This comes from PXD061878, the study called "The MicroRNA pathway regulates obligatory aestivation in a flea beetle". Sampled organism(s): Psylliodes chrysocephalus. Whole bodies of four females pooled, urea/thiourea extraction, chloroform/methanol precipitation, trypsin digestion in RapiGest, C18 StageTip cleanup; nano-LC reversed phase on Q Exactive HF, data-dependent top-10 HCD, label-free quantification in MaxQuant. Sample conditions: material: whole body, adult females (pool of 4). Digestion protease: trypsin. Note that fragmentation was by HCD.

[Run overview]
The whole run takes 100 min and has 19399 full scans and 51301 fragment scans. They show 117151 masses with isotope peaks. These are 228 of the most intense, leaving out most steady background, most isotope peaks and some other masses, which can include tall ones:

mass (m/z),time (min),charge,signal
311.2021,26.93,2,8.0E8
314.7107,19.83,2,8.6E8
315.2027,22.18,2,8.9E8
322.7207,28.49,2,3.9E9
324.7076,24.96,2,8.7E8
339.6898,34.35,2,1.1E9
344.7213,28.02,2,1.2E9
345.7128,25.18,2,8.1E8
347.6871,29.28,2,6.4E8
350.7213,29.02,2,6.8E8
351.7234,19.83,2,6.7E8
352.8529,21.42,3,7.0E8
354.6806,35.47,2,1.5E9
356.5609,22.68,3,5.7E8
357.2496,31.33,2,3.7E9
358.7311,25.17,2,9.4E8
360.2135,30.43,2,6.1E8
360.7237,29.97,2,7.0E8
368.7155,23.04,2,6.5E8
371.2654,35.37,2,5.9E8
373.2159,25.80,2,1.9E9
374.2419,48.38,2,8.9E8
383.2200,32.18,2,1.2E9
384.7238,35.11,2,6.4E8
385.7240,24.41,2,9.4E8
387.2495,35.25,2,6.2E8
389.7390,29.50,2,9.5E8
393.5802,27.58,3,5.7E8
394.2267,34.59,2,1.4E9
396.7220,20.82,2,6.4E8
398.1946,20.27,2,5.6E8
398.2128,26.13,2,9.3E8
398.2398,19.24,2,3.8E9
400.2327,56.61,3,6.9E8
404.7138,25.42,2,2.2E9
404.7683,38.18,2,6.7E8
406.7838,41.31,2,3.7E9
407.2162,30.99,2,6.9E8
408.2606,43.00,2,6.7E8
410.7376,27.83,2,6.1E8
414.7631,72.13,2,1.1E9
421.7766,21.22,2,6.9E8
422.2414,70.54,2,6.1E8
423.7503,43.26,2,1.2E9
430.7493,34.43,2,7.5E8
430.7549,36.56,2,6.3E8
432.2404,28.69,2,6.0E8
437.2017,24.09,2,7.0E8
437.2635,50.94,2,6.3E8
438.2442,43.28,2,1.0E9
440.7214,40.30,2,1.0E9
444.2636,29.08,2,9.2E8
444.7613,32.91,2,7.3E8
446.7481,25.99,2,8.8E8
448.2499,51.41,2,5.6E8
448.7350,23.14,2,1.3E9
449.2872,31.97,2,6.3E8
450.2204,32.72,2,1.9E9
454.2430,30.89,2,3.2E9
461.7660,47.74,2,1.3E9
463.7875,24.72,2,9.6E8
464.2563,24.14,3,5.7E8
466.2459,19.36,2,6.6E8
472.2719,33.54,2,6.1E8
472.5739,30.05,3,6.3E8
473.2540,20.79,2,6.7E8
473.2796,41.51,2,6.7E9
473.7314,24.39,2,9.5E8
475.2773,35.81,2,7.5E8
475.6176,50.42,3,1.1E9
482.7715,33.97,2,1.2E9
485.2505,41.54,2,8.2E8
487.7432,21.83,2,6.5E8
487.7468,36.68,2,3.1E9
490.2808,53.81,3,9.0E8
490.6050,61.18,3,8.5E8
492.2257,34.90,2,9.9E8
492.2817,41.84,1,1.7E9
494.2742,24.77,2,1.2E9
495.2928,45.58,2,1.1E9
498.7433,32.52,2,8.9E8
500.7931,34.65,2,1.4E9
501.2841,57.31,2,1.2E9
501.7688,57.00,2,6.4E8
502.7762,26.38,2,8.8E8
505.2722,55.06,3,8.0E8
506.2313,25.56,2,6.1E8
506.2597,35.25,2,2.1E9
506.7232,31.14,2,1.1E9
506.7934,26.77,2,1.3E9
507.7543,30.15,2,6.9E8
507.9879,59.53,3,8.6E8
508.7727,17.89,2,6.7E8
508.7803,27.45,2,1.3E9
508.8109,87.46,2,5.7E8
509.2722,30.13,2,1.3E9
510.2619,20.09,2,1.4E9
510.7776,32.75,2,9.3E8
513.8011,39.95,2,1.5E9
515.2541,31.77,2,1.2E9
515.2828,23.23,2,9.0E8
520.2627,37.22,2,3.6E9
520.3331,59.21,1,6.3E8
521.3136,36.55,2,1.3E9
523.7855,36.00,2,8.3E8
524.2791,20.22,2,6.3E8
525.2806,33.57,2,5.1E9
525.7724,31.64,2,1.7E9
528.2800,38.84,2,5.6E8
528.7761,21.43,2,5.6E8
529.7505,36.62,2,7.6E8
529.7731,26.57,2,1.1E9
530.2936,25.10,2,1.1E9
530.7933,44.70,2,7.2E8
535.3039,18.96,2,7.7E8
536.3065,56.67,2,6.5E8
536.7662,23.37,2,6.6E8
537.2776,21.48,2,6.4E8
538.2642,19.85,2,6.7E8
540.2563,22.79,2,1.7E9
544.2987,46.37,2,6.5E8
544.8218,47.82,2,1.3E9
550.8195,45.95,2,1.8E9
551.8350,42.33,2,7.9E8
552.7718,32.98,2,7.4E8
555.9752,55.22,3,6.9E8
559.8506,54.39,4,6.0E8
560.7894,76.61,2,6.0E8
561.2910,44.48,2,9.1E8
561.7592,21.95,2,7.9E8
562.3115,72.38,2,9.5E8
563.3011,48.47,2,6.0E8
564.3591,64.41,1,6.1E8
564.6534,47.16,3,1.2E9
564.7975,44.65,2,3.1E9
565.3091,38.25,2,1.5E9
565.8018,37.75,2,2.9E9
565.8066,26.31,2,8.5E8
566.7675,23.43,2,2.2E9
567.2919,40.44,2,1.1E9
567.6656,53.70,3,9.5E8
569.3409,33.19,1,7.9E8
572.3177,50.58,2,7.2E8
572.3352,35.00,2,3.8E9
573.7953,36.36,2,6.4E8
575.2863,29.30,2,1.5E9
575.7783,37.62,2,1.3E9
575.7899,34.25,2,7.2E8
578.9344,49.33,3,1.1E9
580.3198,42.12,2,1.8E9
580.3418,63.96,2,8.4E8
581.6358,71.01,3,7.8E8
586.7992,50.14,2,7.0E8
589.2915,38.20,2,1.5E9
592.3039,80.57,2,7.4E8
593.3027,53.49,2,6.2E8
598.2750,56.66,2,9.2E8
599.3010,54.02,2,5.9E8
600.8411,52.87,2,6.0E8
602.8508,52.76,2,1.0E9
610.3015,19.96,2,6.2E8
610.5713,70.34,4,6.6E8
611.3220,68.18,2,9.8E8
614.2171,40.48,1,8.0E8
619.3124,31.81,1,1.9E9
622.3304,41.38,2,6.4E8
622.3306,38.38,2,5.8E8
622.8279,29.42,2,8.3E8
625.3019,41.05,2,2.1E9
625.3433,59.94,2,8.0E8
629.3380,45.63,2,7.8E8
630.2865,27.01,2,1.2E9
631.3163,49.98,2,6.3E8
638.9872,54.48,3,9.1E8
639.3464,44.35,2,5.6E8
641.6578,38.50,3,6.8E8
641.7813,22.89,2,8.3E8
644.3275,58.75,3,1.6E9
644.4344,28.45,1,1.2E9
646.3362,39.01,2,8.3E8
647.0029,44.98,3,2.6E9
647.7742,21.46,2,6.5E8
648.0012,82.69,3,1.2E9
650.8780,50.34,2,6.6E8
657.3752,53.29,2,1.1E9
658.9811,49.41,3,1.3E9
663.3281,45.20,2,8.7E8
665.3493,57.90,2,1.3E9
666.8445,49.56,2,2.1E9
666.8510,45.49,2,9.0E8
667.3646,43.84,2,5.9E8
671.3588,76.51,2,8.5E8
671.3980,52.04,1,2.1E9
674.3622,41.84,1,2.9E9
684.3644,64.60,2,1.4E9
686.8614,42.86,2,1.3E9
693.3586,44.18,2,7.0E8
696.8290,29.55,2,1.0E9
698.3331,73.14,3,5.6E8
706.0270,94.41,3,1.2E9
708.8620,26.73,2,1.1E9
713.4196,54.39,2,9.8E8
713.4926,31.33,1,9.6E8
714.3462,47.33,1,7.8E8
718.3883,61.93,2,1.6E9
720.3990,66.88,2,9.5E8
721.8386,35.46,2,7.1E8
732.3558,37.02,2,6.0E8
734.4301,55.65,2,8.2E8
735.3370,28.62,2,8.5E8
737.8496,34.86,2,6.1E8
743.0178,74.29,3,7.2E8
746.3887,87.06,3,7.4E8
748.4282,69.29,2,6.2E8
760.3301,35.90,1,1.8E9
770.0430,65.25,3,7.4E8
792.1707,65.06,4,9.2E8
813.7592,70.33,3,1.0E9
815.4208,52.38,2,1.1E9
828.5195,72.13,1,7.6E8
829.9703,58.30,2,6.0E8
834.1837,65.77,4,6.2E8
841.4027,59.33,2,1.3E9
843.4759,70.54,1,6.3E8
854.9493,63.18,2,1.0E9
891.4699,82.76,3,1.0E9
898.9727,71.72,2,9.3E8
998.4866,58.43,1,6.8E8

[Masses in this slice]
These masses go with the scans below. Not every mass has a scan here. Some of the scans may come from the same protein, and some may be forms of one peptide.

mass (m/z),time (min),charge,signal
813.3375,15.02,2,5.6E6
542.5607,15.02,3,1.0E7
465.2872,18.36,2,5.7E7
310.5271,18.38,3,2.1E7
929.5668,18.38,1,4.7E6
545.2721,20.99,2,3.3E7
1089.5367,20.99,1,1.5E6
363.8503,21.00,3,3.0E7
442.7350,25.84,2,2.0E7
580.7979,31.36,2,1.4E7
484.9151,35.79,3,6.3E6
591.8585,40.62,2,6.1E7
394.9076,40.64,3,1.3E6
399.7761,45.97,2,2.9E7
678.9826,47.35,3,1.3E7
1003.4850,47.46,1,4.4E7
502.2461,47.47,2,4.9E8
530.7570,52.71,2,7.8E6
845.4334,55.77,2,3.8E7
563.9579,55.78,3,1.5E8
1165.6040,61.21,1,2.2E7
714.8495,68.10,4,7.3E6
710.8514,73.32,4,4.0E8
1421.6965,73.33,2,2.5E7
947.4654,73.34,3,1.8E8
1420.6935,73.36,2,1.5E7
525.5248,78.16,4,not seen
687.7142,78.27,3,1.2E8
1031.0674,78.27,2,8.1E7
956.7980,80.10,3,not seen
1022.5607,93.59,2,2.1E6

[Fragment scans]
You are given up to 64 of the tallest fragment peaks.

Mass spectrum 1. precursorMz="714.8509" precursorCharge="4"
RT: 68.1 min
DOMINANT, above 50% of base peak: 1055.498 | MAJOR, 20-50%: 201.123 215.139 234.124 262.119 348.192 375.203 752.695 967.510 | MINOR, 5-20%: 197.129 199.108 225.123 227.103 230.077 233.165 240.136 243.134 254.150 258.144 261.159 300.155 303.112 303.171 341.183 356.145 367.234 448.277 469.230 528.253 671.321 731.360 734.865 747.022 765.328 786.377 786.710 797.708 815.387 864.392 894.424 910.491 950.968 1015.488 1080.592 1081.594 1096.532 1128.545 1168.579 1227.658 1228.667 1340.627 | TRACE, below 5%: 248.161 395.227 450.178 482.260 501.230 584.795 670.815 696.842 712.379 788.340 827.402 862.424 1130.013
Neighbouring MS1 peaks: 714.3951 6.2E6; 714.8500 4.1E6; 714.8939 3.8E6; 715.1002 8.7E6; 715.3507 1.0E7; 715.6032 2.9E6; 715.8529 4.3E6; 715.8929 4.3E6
Peak labels:
- 303.11: y2
- 450.18: y3
- 765.33: y6
- 864.39: y7
- 501.23: y8^2+
- 1340.63: y11
- 670.82: y11^2+
- 734.87: y12^2+
- 894.42: y15^2+
- 950.97: y16^2+
- 1015.49: y17^2+
- 1128.55: y19^2+
- 752.70: y19^3+
- 786.38: y20^3+
- 815.39: y21^3+
- 243.13: b2
- 300.16: b3
- 469.23: y8-CH4SO^2+
- 1096.53: y9-H2O
- 862.42: y15-CH4SO^2+
- 225.12: b2-H2O
- 395.23: b4-H2O
- 482.26: b5-H2O
- 215.14: a2
- 240.14: int GLS-H2O
- 258.14: int GLS
- 341.18: int DKP
- 356.15: int PEE
- 671.32: y11^2+ isotope
- 786.71: y20^3+ isotope
Matches:
1) ELGLSTPEELGFDKPELHVESVFHM(+15.99) - 0.98
Source protein: Cytochrome c oxidase subunit 5A, mitochondrial (PSYICH_LOCUS12015, A0A9P0GJI6)
Looks chimeric with: NFIPMDVAGFYR, 2+, precursor 715.35. Ions: b2 262.12, b3 375.20, y6 712.38, y7 827.40, y9 1055.50, y10 1168.58

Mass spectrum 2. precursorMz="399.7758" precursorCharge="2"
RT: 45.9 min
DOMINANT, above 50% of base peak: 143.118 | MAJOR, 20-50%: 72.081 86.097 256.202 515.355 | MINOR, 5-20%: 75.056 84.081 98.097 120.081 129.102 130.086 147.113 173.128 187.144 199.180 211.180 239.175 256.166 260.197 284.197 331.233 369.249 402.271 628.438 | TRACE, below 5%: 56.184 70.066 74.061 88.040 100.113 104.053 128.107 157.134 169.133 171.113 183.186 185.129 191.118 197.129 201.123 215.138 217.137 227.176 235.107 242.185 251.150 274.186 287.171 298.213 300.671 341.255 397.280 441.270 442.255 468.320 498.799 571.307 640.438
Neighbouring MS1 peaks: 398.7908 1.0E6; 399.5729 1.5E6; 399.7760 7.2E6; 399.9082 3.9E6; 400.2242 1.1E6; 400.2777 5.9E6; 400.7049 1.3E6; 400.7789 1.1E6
Peak labels:
- 147.11: y1
- 260.20: y2
- 331.23: y3
- 402.27: y4
- 515.36: y5
- 628.44: y6
- 171.11: b1
- 284.20: b2
- 397.28: b3
- 468.32: b4
- 129.10: y1-H2O
- 130.09: y1-NH3
- 242.19: y2-H2O
- 143.12: a1
- 256.20: a2
- 157.13: int IA-CO
- 185.13: int IA
- 199.18: int LI-CO
- 227.18: int LI
- 256.17: int IAA
- 298.21: int LIA
- 369.25: int LIAA
- 84.08: imm K-NH3
- 86.10: imm L/I
Matches:
1) (+57.02)-ILIAALK - 0.90
Source protein: Cytochrome c oxidase subunit 5A, mitochondrial (PSYICH_LOCUS12015, A0A9P0GJI6)

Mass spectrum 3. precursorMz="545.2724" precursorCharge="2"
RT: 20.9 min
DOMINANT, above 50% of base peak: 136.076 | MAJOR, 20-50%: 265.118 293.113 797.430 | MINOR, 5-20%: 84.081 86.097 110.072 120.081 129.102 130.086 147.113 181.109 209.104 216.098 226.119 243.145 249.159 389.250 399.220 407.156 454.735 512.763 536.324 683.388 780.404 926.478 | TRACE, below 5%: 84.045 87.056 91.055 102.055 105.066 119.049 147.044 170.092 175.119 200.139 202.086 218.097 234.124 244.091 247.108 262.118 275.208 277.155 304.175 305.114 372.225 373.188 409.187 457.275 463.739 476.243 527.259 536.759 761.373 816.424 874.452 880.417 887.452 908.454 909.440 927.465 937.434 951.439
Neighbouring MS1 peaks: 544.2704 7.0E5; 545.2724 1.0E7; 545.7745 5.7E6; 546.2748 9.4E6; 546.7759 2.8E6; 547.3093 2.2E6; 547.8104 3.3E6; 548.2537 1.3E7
Peak labels:
- 147.11: y1
- 275.21: y2
- 389.25: y3
- 536.32: y4
- 683.39: y5
- 797.43: y6
- 399.22: y6^2+
- 926.48: y7
- 463.74: y7^2+
- 293.11: b2
- 407.16: b3
- 129.10: y1-H2O
- 130.09: y1-NH3
- 372.23: y3-NH3
- 780.40: y6-NH3
- 908.45: y7-H2O
- 909.44: y7-NH3
- 454.74: y7-H2O^2+
- 265.12: a2
- 536.76: p-NH3^2+
- 216.10: int EN-CO
- 234.12: int NF-CO
- 243.15: int NK
- 244.09: int EN
- 262.12: int NF
- 409.19: int NFF
- 84.05: imm E-H2O
- 84.08: imm K-NH3
- 87.06: imm N
- 102.06: imm E
- 120.08: imm F
- 136.08: imm Y
Matches:
1) YENFFNKK - 0.99
Source protein: Cytochrome c oxidase subunit 5A, mitochondrial (PSYICH_LOCUS12015, A0A9P0GJI6)

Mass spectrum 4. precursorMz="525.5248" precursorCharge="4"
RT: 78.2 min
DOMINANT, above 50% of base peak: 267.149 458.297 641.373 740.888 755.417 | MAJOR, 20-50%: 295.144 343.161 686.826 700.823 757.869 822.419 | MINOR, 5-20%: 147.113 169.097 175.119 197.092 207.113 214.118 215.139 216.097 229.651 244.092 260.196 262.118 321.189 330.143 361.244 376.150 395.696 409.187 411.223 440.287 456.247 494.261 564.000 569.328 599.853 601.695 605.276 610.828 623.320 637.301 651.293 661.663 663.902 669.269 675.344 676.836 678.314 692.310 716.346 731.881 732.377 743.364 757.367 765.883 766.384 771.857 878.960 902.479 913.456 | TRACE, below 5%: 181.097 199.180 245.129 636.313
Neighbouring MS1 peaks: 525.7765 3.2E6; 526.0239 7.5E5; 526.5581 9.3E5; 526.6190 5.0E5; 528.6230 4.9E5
Peak labels:
- 147.11: y1
- 260.20: y2
- 361.24: y3
- 458.30: y4
- 229.65: y4^2+
- 610.83: y10^2+
- 740.89: y12^2+
- 822.42: y13^2+
- 878.96: y14^2+
- 214.12: b2
- 343.16: b3
- 456.25: b4
- 440.29: y4-H2O
- 569.33: y5-NH3
- 731.88: y12-H2O^2+
- 732.38: y12-NH3^2+
- 197.09: b2-NH3
Matches:
1) VNEIYPYLLQELQPTLK plus a calcium ion in place of two protons (+37.947 Da), site not determined - 0.90
Source protein: Cytochrome c oxidase subunit 5A, mitochondrial (PSYICH_LOCUS12015, A0A9P0GJI6)

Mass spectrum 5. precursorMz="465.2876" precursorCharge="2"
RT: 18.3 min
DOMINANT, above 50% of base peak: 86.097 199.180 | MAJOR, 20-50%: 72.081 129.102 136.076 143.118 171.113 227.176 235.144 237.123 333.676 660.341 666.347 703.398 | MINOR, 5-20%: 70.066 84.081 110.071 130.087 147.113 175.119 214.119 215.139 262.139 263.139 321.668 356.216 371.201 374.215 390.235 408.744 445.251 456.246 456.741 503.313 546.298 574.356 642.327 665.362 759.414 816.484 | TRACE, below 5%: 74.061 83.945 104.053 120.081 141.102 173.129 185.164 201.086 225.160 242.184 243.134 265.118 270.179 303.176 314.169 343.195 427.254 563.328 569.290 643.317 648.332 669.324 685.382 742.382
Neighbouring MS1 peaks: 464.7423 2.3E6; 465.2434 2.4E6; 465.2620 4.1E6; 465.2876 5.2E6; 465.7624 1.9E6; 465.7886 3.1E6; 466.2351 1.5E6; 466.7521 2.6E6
Peak labels:
- 147.11: y1
- 262.14: y2
- 390.24: y3
- 503.31: y4
- 574.36: y5
- 703.40: y6
- 816.48: y7
- 408.74: y7^2+
- 227.18: b2
- 356.22: b3
- 427.25: b4
- 129.10: y1-H2O
- 130.09: y1-NH3
- 685.38: y6-H2O
- 343.20: y6-H2O^2+
- 199.18: a2
- 201.09: int EA
- 215.14: int LE-CO
- 242.18: int IK
- 243.13: int LE
- 314.17: int LEA
- 84.08: imm K-NH3
- 86.10: imm L/I
Matches:
1) ILEAIKDK - 0.99
Source protein: Cytochrome c oxidase subunit 5A, mitochondrial (PSYICH_LOCUS12015, A0A9P0GJI6)

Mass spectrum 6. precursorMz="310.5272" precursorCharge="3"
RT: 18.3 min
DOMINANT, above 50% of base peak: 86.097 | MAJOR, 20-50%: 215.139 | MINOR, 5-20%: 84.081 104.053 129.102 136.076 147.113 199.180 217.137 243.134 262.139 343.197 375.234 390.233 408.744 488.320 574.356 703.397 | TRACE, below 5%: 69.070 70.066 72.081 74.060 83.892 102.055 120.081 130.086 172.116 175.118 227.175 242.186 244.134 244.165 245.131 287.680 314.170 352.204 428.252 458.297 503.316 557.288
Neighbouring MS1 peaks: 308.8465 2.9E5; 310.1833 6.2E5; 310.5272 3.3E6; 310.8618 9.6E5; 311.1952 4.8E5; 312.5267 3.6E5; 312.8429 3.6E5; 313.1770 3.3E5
Same neutral mass as scan 5, at another charge and at about the same time. The peaks in common include that scan's b2, y1, y2, y3, y4, y5, y6 and y7^2+.
Peak labels:
- 147.11: y1
- 74.06: y1^2+
- 262.14: y2
- 390.23: y3
- 503.32: y4
- 574.36: y5
- 287.68: y5^2+
- 703.40: y6
- 352.20: y6^2+
- 408.74: y7^2+
- 227.18: b2
- 129.10: y1-H2O
- 130.09: y1-NH3
- 343.20: y6-H2O^2+
- 199.18: a2
- 215.14: int LE-CO
- 242.19: int IK
- 243.13: int LE
- 314.17: int LEA
- 428.25: int AIKD
- 84.08: imm K-NH3
- 86.10: imm L/I
- 102.06: imm E
Matches:
1) ILEAIKDK - 0.99
Source protein: Cytochrome c oxidase subunit 5A, mitochondrial (PSYICH_LOCUS12015, A0A9P0GJI6)

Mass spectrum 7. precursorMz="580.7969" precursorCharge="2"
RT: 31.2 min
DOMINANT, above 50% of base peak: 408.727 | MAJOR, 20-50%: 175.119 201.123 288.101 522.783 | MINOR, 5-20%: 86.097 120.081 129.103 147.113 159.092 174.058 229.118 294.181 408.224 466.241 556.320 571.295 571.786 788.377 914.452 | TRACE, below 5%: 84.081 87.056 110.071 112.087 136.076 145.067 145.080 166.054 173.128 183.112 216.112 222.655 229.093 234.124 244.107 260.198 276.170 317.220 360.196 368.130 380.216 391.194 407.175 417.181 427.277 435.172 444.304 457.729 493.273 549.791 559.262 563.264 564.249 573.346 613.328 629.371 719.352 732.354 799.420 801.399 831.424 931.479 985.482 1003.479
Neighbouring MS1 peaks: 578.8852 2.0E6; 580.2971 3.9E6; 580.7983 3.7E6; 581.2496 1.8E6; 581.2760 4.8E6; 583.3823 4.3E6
Peak labels:
- 175.12: y1
- 444.30: y3
- 573.35: y4
- 380.22: y5^2+
- 408.73: y6^2+
- 931.48: y7
- 466.24: y7^2+
- 522.78: y8^2+
- 229.12: b2
- 985.48: b8
- 427.28: y3-NH3
- 556.32: y4-NH3
- 799.42: y6-NH3
- 914.45: y7-NH3
- 457.73: y7-NH3^2+
- 201.12: a2
- 571.30: p-H2O^2+
- 571.79: p-NH3^2+
- 216.11: int GW-CO
- 244.11: int GW
- 86.10: imm L/I
- 112.09: imm R-NH3
- 159.09: imm W
Matches:
1) DIDGWEIRR picked at isotope +1 - 0.99
Source protein: Cytochrome c oxidase subunit 5A, mitochondrial (PSYICH_LOCUS12015, A0A9P0GJI6)

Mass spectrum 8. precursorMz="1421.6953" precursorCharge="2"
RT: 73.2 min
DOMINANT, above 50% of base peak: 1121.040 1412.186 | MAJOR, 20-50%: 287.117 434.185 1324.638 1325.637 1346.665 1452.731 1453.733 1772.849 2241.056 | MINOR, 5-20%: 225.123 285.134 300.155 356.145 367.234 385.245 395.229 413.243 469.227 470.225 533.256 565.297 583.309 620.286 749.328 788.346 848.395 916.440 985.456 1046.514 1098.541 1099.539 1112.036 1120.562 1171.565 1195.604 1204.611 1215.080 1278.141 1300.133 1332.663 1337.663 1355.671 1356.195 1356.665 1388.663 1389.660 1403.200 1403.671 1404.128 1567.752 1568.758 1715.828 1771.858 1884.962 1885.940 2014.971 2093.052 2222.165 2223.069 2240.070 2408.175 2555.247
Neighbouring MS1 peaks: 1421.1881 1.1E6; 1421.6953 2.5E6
Peak labels:
- 287.12: y2
- 434.19: y3
- 533.26: y4
- 620.29: y5
- 749.33: y6
- 848.40: y7
- 985.46: y8
- 1098.54: y9
- 1324.64: y11
- 1452.73: y12
- 1567.75: y13
- 1771.86: y15
- 2240.07: y19
- 300.16: b3
- 413.24: b4
- 1388.66: b13
- 2223.07: y19-NH3
- 1112.04: y19-NH3^2+
- 225.12: b2-H2O
- 395.23: b4-H2O
- 583.31: b6-H2O
- 1195.60: b22-NH3^2+
- 1337.66: b24-NH3^2+
- 385.25: a4
- 1412.19: p-NH3^2+
- 285.13: int FH
- 356.15: int PEE
- 469.23: int PEEL
- 470.23: int DKPE
- 1099.54: y9 isotope
- 1325.64: y11 isotope
- 1389.66: b13 isotope
- 1453.73: y12 isotope
- 1568.76: y13 isotope
- 1772.85: y15 isotope
- 2241.06: y19 isotope
Matches:
1) ELGLSTPEELGFDKPELHVESVFHM picked at isotope +2 - 0.99
Source protein: Cytochrome c oxidase subunit 5A, mitochondrial (PSYICH_LOCUS12015, A0A9P0GJI6)

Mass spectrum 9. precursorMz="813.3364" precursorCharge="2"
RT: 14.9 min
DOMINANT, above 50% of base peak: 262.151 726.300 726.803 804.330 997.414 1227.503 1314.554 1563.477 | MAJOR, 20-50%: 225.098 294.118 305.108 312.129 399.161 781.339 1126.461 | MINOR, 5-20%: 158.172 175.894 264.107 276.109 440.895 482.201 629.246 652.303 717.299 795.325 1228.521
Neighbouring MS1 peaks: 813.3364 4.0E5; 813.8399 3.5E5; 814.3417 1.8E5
Peak labels:
- 262.15: y2
- 652.30: y5
- 781.34: y6
- 997.41: y8
- 1126.46: y9
- 1227.50: y10
- 1314.55: y11
- 726.30: y12^2+
- 312.13: b3
- 399.16: b4
- 629.25: b6
- 717.30: y12-H2O^2+
- 294.12: b3-H2O
- 482.20: b5-H2O
- 804.33: p-H2O^2+
- 225.10: int SH
- 726.80: y12^2+ isotope
Matches:
1) SSHSTETDEQFDSR - 0.99
Source protein: Cytochrome c oxidase subunit 5A, mitochondrial (PSYICH_LOCUS12015, A0A9P0GJI6)

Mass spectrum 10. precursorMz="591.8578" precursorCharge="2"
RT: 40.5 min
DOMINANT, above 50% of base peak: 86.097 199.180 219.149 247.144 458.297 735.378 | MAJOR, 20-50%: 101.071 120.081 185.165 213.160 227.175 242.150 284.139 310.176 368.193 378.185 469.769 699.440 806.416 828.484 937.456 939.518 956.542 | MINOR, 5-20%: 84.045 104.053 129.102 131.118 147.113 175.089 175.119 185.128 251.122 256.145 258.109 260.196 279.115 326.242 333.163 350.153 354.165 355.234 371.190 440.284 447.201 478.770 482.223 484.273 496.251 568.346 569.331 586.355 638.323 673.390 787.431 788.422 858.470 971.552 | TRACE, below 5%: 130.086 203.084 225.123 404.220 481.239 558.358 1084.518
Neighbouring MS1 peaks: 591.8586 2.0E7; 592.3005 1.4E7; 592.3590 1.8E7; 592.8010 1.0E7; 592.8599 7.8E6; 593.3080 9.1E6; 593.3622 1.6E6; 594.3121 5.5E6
Against scan 4, the neutral mass is about 916.37 Da lighter. Shared peaks include that scan's y1, y2 and y4.
Peak labels:
- 147.11: y1
- 260.20: y2
- 458.30: y4
- 586.36: y5
- 699.44: y6
- 828.48: y7
- 956.54: y8
- 478.77: y8^2+
- 227.18: b2
- 355.23: b3
- 484.27: b4
- 129.10: y1-H2O
- 130.09: y1-NH3
- 440.28: y4-H2O
- 568.35: y5-H2O
- 569.33: y5-NH3
- 939.52: y8-NH3
- 469.77: y8-H2O^2+
- 199.18: a2
- 371.19: int LQE
- 84.05: imm E-H2O
- 86.10: imm L/I
- 101.07: imm Q
Matches:
1) LLQELQPTLK - 0.99
Source protein: Cytochrome c oxidase subunit 5A, mitochondrial (PSYICH_LOCUS12015, A0A9P0GJI6)

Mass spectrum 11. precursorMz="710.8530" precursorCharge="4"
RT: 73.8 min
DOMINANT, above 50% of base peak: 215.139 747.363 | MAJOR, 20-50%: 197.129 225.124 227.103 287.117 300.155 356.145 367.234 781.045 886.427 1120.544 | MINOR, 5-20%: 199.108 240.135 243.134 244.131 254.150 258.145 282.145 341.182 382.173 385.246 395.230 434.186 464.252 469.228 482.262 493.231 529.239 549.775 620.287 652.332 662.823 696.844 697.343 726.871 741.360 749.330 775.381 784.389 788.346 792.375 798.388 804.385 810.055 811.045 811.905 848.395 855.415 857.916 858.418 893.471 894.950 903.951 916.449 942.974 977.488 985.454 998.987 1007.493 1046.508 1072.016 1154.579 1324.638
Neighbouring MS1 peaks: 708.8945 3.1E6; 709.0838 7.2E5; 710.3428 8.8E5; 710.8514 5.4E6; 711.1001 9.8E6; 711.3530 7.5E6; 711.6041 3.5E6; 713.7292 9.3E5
Relative to scan 1, this peptide measures about 15.99 Da lighter. Shared peaks include scan 1's b2 and b3. Moved by the same mass, divided by the ion's charge: that scan's y2 to 287.12, y3 to 434.19, y6 to 749.33, y7 to 848.40, y8^2+ to 493.23.
Peak labels:
- 287.12: y2
- 434.19: y3
- 620.29: y5
- 749.33: y6
- 848.40: y7
- 985.45: y8
- 493.23: y8^2+
- 549.78: y9^2+
- 1324.64: y11
- 662.82: y11^2+
- 726.87: y12^2+
- 784.39: y13^2+
- 857.92: y14^2+
- 886.43: y15^2+
- 942.97: y16^2+
- 1007.49: y17^2+
- 1072.02: y18^2+
- 1120.54: y19^2+
- 747.36: y19^3+
- 781.05: y20^3+
- 810.06: y21^3+
- 243.13: b2
- 300.16: b3
- 1154.58: b21^2+
- 775.38: y13-H2O^2+
- 998.99: y17-NH3^2+
- 225.12: b2-H2O
- 282.15: b3-H2O
- 395.23: b4-H2O
- 482.26: b5-H2O
- 215.14: a2
- 199.11: int TP
- 227.10: int PE
- 240.14: int GLS-H2O
- 244.13: int DK
- 258.15: int GLS
- 341.18: int DKP
- 356.15: int PEE
- 469.23: int PEEL
- 858.42: y14^2+ isotope
Matches:
1) ELGLSTPEELGFDKPELHVESVFHM - 0.99
Source protein: Cytochrome c oxidase subunit 5A, mitochondrial (PSYICH_LOCUS12015, A0A9P0GJI6)

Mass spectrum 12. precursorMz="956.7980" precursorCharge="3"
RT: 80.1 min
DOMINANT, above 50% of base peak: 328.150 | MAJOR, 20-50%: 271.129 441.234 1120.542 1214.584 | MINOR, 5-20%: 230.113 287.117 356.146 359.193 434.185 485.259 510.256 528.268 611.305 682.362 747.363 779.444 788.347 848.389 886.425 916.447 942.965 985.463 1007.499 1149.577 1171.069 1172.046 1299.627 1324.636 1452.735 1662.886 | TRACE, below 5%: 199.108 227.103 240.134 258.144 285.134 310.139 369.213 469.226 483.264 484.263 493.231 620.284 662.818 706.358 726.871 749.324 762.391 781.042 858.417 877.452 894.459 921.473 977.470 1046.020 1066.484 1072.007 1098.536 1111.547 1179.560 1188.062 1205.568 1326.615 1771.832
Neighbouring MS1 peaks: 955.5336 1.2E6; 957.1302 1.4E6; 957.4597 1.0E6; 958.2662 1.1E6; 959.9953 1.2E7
Compared with scan 11, this peptide measures about 27.99 Da heavier. The peaks in common include scan 11's y11, y11^2+, y12^2+, y15^2+, y16^2+, y17^2+, y18^2+ and y19^2+. Moved by the same mass: that scan's b2 to 271.13, b3 to 328.15.
Peak labels:
- 287.12: y2
- 434.19: y3
- 620.28: y5
- 749.32: y6
- 848.39: y7
- 985.46: y8
- 493.23: y8^2+
- 1098.54: y9
- 1324.64: y11
- 662.82: y11^2+
- 1452.74: y12
- 726.87: y12^2+
- 1771.83: y15
- 886.43: y15^2+
- 942.97: y16^2+
- 1007.50: y17^2+
- 1072.01: y18^2+
- 1120.54: y19^2+
- 1171.07: y20^2+
- 1214.58: y21^2+
- 1299.63: y23^2+
- 271.13: b2
- 328.15: b3
- 441.23: b4
- 528.27: b5
- 1111.55: y19-H2O^2+
- 1205.57: y21-H2O^2+
- 310.14: b3-H2O
- 510.26: b5-H2O
- 611.31: b6-H2O
- 199.11: int TP
- 227.10: int PE
- 240.13: int GLS-H2O
- 258.14: int GLS
- 285.13: int FH
- 356.15: int PEE
- 359.19: int GLST
- 469.23: int PEEL
Matches:
1) (+27.99)-ELGLSTPEELGFDKPELHVESVFHM - 0.90
Source protein: Cytochrome c oxidase subunit 5A, mitochondrial (PSYICH_LOCUS12015, A0A9P0GJI6)

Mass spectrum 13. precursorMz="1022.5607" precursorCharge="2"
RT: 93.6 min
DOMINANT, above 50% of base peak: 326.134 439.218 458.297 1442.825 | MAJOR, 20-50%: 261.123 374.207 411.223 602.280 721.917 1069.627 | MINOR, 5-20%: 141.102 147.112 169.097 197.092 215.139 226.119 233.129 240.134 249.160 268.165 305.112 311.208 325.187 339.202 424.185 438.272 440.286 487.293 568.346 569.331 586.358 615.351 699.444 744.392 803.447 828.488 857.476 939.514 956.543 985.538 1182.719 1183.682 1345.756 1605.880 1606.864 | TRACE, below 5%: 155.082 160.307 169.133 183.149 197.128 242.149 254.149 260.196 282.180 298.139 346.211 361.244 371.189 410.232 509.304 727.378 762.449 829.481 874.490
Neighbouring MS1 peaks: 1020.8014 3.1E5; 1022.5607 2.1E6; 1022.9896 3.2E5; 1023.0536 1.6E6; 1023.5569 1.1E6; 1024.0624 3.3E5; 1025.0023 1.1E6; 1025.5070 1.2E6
Peak labels:
- 147.11: y1
- 260.20: y2
- 361.24: y3
- 458.30: y4
- 586.36: y5
- 699.44: y6
- 828.49: y7
- 956.54: y8
- 1069.63: y9
- 1182.72: y10
- 1345.76: y11
- 1442.83: y12
- 721.92: y12^2+
- 1605.88: y13
- 803.45: y13^2+
- 197.09: b2
- 326.13: b3
- 439.22: b4
- 602.28: b5
- 440.29: y4-H2O
- 568.35: y5-H2O
- 569.33: y5-NH3
- 939.51: y8-NH3
- 169.10: a2
- 298.14: a3
- 411.22: a4
- 197.13: int TL-H2O
- 215.14: int TL
- 226.12: int QP
- 233.13: int YP-CO
- 242.15: int LQ
- 261.12: int YP
- 339.20: int LQP
- 374.21: int IYP
- 424.19: int YPY
- 487.29: int PYLL
- 615.35: int PYLLQ
- 744.39: int PYLLQE
Matches:
1) VN(-17.03)EIYPYLLQELQPTLK - 0.40
Source protein: Cytochrome c oxidase subunit 5A, mitochondrial (PSYICH_LOCUS12015, A0A9P0GJI6), if the peptide is right

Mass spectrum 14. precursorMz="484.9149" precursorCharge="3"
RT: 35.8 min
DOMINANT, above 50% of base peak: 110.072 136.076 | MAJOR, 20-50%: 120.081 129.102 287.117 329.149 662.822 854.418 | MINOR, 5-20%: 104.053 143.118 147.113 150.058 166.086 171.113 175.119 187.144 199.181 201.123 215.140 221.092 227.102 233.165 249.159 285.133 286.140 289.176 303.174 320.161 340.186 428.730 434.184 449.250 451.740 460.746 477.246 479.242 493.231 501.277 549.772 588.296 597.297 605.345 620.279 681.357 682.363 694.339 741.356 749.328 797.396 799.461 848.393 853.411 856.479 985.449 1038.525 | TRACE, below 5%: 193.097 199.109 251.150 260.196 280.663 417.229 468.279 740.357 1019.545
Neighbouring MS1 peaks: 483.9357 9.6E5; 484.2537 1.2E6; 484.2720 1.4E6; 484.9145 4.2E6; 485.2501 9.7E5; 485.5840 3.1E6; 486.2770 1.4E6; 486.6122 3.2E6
Relative to scan 11, this peptide measures about 1387.66 Da lighter. Shared peaks include that scan's y3, y5, y6, y7, y8, y8^2+, y9^2+ and y11^2+. Shifted by that mass, divided by the ion's charge: scan 11's b21^2+ to 460.75 (b8^2+ here).
Peak labels:
- 150.06: y1
- 287.12: y2
- 434.18: y3
- 620.28: y5
- 749.33: y6
- 848.39: y7
- 985.45: y8
- 493.23: y8^2+
- 549.77: y9^2+
- 662.82: y11^2+
- 468.28: b4
- 605.35: b5
- 303.17: b5^2+
- 417.23: b7^2+
- 460.75: b8^2+
- 1019.55: b9
- 451.74: b8-H2O^2+
- 501.28: b9-H2O^2+
- 479.24: p-NH3^3+
- 340.19: int PEL
- 477.25: int PELH
- 104.05: imm M
- 110.07: imm H
- 120.08: imm F
Matches:
1) KPELHVESVFHM - 0.99
Source protein: Cytochrome c oxidase subunit 5A, mitochondrial (PSYICH_LOCUS12015, A0A9P0GJI6)

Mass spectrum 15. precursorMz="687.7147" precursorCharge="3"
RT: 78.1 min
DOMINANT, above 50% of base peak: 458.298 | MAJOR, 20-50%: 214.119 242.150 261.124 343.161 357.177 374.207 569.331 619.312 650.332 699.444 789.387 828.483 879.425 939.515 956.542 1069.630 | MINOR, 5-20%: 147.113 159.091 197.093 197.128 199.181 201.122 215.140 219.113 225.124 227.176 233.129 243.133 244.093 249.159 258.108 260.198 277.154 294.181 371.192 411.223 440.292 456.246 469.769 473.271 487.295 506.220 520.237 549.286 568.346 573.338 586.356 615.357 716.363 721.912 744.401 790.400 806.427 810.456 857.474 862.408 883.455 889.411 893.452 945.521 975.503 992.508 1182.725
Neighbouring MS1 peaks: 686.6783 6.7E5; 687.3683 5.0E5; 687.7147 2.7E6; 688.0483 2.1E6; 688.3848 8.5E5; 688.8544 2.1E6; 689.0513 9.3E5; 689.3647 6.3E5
Relative to scan 4, the neutral mass is about 37.95 Da lighter. Recurring here: that scan's b2, b3, b4, y1, y2 and y4. Moved by the same mass, divided by the ion's charge: scan 4's y12^2+ to 721.91.
Peak labels:
- 147.11: y1
- 260.20: y2
- 458.30: y4
- 586.36: y5
- 699.44: y6
- 828.48: y7
- 956.54: y8
- 1069.63: y9
- 721.91: y12^2+
- 214.12: b2
- 343.16: b3
- 456.25: b4
- 619.31: b5
- 716.36: b6
- 879.43: b7
- 992.51: b8
- 440.29: y4-H2O
- 568.35: y5-H2O
- 569.33: y5-NH3
- 939.52: y8-NH3
- 469.77: y8-H2O^2+
- 197.09: b2-NH3
- 197.13: int TL-H2O
- 199.18: int LL-CO
- 215.14: int TL
- 225.12: int EI-H2O
- 227.18: int LL
- 233.13: int YP-CO
- 242.15: int LQ
- 243.13: int EI
- 244.09: int NE
- 249.16: int IY-CO
- 258.11: int QE
- 261.12: int YP
- 277.15: int IY
- 357.18: int NEI
- 371.19: int LQE
- 374.21: int IYP
- 487.30: int PYLL
Matches:
1) VNEIYPYLLQELQPTLK - 0.99
Source protein: Cytochrome c oxidase subunit 5A, mitochondrial (PSYICH_LOCUS12015, A0A9P0GJI6)

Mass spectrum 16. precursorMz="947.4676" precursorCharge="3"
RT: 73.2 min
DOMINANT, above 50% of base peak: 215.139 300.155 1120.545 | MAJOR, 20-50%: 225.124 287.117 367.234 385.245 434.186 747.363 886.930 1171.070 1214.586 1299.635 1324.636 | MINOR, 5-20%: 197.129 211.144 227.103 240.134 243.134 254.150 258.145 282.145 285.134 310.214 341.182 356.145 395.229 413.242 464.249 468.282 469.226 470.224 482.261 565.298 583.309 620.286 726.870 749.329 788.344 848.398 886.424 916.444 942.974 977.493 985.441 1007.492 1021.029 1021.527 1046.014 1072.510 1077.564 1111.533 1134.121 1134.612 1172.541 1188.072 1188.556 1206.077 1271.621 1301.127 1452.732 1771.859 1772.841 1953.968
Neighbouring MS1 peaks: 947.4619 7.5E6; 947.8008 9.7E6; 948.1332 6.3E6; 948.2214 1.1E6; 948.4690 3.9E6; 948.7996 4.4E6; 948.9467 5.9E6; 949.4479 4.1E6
Same neutral mass as scan 11, in a different charge state. Shared peaks include that scan's y6, y7, y11, y12^2+, y15^2+, y16^2+, y17^2+ and y19^2+.
Peak labels:
- 287.12: y2
- 434.19: y3
- 620.29: y5
- 749.33: y6
- 848.40: y7
- 1324.64: y11
- 1452.73: y12
- 726.87: y12^2+
- 1771.86: y15
- 886.42: y15^2+
- 942.97: y16^2+
- 1007.49: y17^2+
- 1120.55: y19^2+
- 1171.07: y20^2+
- 1214.59: y21^2+
- 1299.64: y23^2+
- 243.13: b2
- 300.16: b3
- 413.24: b4
- 1111.53: y19-H2O^2+
- 1206.08: y21-NH3^2+
- 225.12: b2-H2O
- 282.15: b3-H2O
- 395.23: b4-H2O
- 482.26: b5-H2O
- 583.31: b6-H2O
- 215.14: a2
- 385.25: a4
- 227.10: int PE
- 240.13: int GLS-H2O
- 258.15: int GLS
- 285.13: int FH
- 341.18: int DKP
- 356.15: int PEE
- 468.28: int KPEL
- 470.22: int DKPE
- 886.93: y15^2+ isotope
Matches:
1) ELGLSTPEELGFDKPELHVESVFHM - 0.99
Source protein: Cytochrome c oxidase subunit 5A, mitochondrial (PSYICH_LOCUS12015, A0A9P0GJI6)

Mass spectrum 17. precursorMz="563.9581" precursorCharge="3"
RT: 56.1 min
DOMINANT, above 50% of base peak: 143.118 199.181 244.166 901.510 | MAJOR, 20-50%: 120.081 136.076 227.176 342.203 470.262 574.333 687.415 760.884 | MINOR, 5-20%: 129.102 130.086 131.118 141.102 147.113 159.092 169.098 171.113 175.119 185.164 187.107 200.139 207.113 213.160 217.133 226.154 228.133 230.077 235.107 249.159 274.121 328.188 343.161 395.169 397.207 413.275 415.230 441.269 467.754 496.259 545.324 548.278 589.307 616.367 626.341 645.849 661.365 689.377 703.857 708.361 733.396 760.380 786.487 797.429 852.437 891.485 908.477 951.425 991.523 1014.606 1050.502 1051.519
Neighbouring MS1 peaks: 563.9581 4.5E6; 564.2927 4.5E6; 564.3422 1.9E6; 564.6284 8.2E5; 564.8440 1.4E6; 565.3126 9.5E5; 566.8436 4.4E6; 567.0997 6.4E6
Peak labels:
- 147.11: y1
- 244.17: y2
- 187.11: y3^2+
- 470.26: y4
- 467.75: y8^2+
- 991.52: y9
- 496.26: y9^2+
- 589.31: y10^2+
- 645.85: y11^2+
- 760.38: y13^2+
- 171.11: b2
- 129.10: y1-H2O
- 130.09: y1-NH3
- 226.15: y2-H2O
- 143.12: a2
- 328.19: int DLV
- 343.16: int IND
- 159.09: imm W
- 760.88: y13^2+ isotope
Matches:
1) GINDLWGHDLVPEPK - 0.99
Source protein: Cytochrome c oxidase subunit 5A, mitochondrial (PSYICH_LOCUS12015, A0A9P0GJI6)

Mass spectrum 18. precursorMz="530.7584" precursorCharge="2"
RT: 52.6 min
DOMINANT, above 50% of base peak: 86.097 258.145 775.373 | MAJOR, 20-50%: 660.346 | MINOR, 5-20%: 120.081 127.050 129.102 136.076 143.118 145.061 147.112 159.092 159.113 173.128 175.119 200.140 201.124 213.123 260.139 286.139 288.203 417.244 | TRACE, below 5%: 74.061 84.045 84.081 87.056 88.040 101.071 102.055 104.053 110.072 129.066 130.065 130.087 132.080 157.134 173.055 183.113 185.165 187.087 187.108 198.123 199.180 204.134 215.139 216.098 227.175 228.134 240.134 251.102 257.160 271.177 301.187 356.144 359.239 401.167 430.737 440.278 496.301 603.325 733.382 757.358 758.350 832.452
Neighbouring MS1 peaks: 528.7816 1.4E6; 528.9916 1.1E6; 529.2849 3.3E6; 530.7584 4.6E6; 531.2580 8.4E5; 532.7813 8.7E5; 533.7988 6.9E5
Peak labels:
- 175.12: y1
- 288.20: y2
- 417.24: y3
- 603.33: y4
- 660.35: y5
- 775.37: y6
- 173.06: b1
- 286.14: b2
- 401.17: b3
- 271.18: y2-NH3
- 757.36: y6-H2O
- 758.35: y6-NH3
- 145.06: a1
- 258.15: a2
- 84.05: imm E-H2O
- 86.10: imm L/I
- 88.04: imm D
- 102.06: imm E
- 159.09: imm W
Matches:
1) (+57.02)-DIDGWEIR - 0.80
Source protein: Cytochrome c oxidase subunit 5A, mitochondrial (PSYICH_LOCUS12015, A0A9P0GJI6), if the peptide is right

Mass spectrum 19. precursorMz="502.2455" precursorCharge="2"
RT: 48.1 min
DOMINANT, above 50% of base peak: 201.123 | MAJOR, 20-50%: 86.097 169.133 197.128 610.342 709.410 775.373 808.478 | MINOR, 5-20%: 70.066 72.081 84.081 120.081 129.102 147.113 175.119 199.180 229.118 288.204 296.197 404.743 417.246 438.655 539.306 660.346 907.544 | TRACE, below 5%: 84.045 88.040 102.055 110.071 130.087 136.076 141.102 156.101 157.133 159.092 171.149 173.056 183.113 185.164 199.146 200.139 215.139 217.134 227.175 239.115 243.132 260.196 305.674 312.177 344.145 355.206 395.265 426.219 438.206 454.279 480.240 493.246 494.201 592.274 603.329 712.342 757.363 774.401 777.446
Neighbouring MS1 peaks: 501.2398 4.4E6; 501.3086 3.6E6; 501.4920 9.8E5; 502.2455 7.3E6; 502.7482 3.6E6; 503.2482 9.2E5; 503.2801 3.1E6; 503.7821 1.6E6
Peak labels:
- 175.12: y1
- 288.20: y2
- 417.25: y3
- 603.33: y4
- 660.35: y5
- 775.37: y6
- 229.12: b2
- 344.15: b3
- 757.36: y6-H2O
- 88.04: a1
- 201.12: a2
- 173.06: int DG
- 215.14: int EI-CO
- 243.13: int EI
- 84.05: imm E-H2O
- 86.10: imm L/I
- 102.06: imm E
- 159.09: imm W
Matches:
1) DIDGWEIR - 0.99
Source protein: Cytochrome c oxidase subunit 5A, mitochondrial (PSYICH_LOCUS12015, A0A9P0GJI6)

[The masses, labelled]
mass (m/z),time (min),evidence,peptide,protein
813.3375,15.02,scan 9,SSHSTETDEQFDSR,"Cytochrome c oxidase subunit 5A, mitochondrial (A0A9P0GJI6)"
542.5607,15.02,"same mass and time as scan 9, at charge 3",SSHSTETDEQFDSR,"Cytochrome c oxidase subunit 5A, mitochondrial (A0A9P0GJI6)"
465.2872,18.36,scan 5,ILEAIKDK,"Cytochrome c oxidase subunit 5A, mitochondrial (A0A9P0GJI6)"
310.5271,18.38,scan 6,ILEAIKDK,"Cytochrome c oxidase subunit 5A, mitochondrial (A0A9P0GJI6)"
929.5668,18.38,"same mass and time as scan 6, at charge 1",ILEAIKDK,"Cytochrome c oxidase subunit 5A, mitochondrial (A0A9P0GJI6)"
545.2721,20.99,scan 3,YENFFNKK,"Cytochrome c oxidase subunit 5A, mitochondrial (A0A9P0GJI6)"
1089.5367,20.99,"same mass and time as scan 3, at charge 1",YENFFNKK,"Cytochrome c oxidase subunit 5A, mitochondrial (A0A9P0GJI6)"
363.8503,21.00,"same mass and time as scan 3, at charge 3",YENFFNKK,"Cytochrome c oxidase subunit 5A, mitochondrial (A0A9P0GJI6)"
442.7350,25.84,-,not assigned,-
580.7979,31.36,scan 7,DIDGWEIRR picked at isotope +1,"Cytochrome c oxidase subunit 5A, mitochondrial (A0A9P0GJI6)"
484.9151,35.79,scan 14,KPELHVESVFHM,"Cytochrome c oxidase subunit 5A, mitochondrial (A0A9P0GJI6)"
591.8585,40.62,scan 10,LLQELQPTLK,"Cytochrome c oxidase subunit 5A, mitochondrial (A0A9P0GJI6)"
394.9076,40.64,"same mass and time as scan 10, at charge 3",LLQELQPTLK,"Cytochrome c oxidase subunit 5A, mitochondrial (A0A9P0GJI6)"
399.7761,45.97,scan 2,(+57.02)-ILIAALK,"Cytochrome c oxidase subunit 5A, mitochondrial (A0A9P0GJI6)"
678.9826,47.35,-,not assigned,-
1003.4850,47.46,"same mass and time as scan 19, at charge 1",DIDGWEIR,"Cytochrome c oxidase subunit 5A, mitochondrial (A0A9P0GJI6)"
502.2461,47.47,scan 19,DIDGWEIR,"Cytochrome c oxidase subunit 5A, mitochondrial (A0A9P0GJI6)"
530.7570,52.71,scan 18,(+57.02)-DIDGWEIR (uncertain),"Cytochrome c oxidase subunit 5A, mitochondrial (A0A9P0GJI6), if the peptide is right"
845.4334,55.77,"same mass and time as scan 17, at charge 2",GINDLWGHDLVPEPK,"Cytochrome c oxidase subunit 5A, mitochondrial (A0A9P0GJI6)"
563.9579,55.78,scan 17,GINDLWGHDLVPEPK,"Cytochrome c oxidase subunit 5A, mitochondrial (A0A9P0GJI6)"
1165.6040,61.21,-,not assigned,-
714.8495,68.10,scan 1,ELGLSTPEELGFDKPELHVESVFHM(+15.99),"Cytochrome c oxidase subunit 5A, mitochondrial (A0A9P0GJI6)"
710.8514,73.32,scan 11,ELGLSTPEELGFDKPELHVESVFHM,"Cytochrome c oxidase subunit 5A, mitochondrial (A0A9P0GJI6)"
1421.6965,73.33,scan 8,ELGLSTPEELGFDKPELHVESVFHM picked at isotope +2,"Cytochrome c oxidase subunit 5A, mitochondrial (A0A9P0GJI6)"
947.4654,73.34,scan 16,ELGLSTPEELGFDKPELHVESVFHM,"Cytochrome c oxidase subunit 5A, mitochondrial (A0A9P0GJI6)"
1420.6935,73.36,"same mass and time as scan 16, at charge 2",ELGLSTPEELGFDKPELHVESVFHM,"Cytochrome c oxidase subunit 5A, mitochondrial (A0A9P0GJI6)"
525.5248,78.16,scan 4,"VNEIYPYLLQELQPTLK and a calcium ion in place of two protons (+37.947 Da), position not fixed by the fragments","Cytochrome c oxidase subunit 5A, mitochondrial (A0A9P0GJI6)"
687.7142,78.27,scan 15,VNEIYPYLLQELQPTLK,"Cytochrome c oxidase subunit 5A, mitochondrial (A0A9P0GJI6)"
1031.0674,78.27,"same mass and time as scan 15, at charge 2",VNEIYPYLLQELQPTLK,"Cytochrome c oxidase subunit 5A, mitochondrial (A0A9P0GJI6)"
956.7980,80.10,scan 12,(+27.99)-ELGLSTPEELGFDKPELHVESVFHM,"Cytochrome c oxidase subunit 5A, mitochondrial (A0A9P0GJI6)"
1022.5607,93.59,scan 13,VN(-17.03)EIYPYLLQELQPTLK (only a guess),"Cytochrome c oxidase subunit 5A, mitochondrial (A0A9P0GJI6), if the peptide is right"

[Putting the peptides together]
- Scans 1, 2, 3, 4, 5, 6, 7, 8, 9, 10, 11, 12, 14, 15, 16, 17 and 19: 11 peptides of Cytochrome c oxidase subunit 5A, mitochondrial (PSYICH_LOCUS12015, A0A9P0GJI6). These scans cover residues 32-84, 98-105 and 110-151 of its 151 residues. Scans 13 and 18 may belong here too.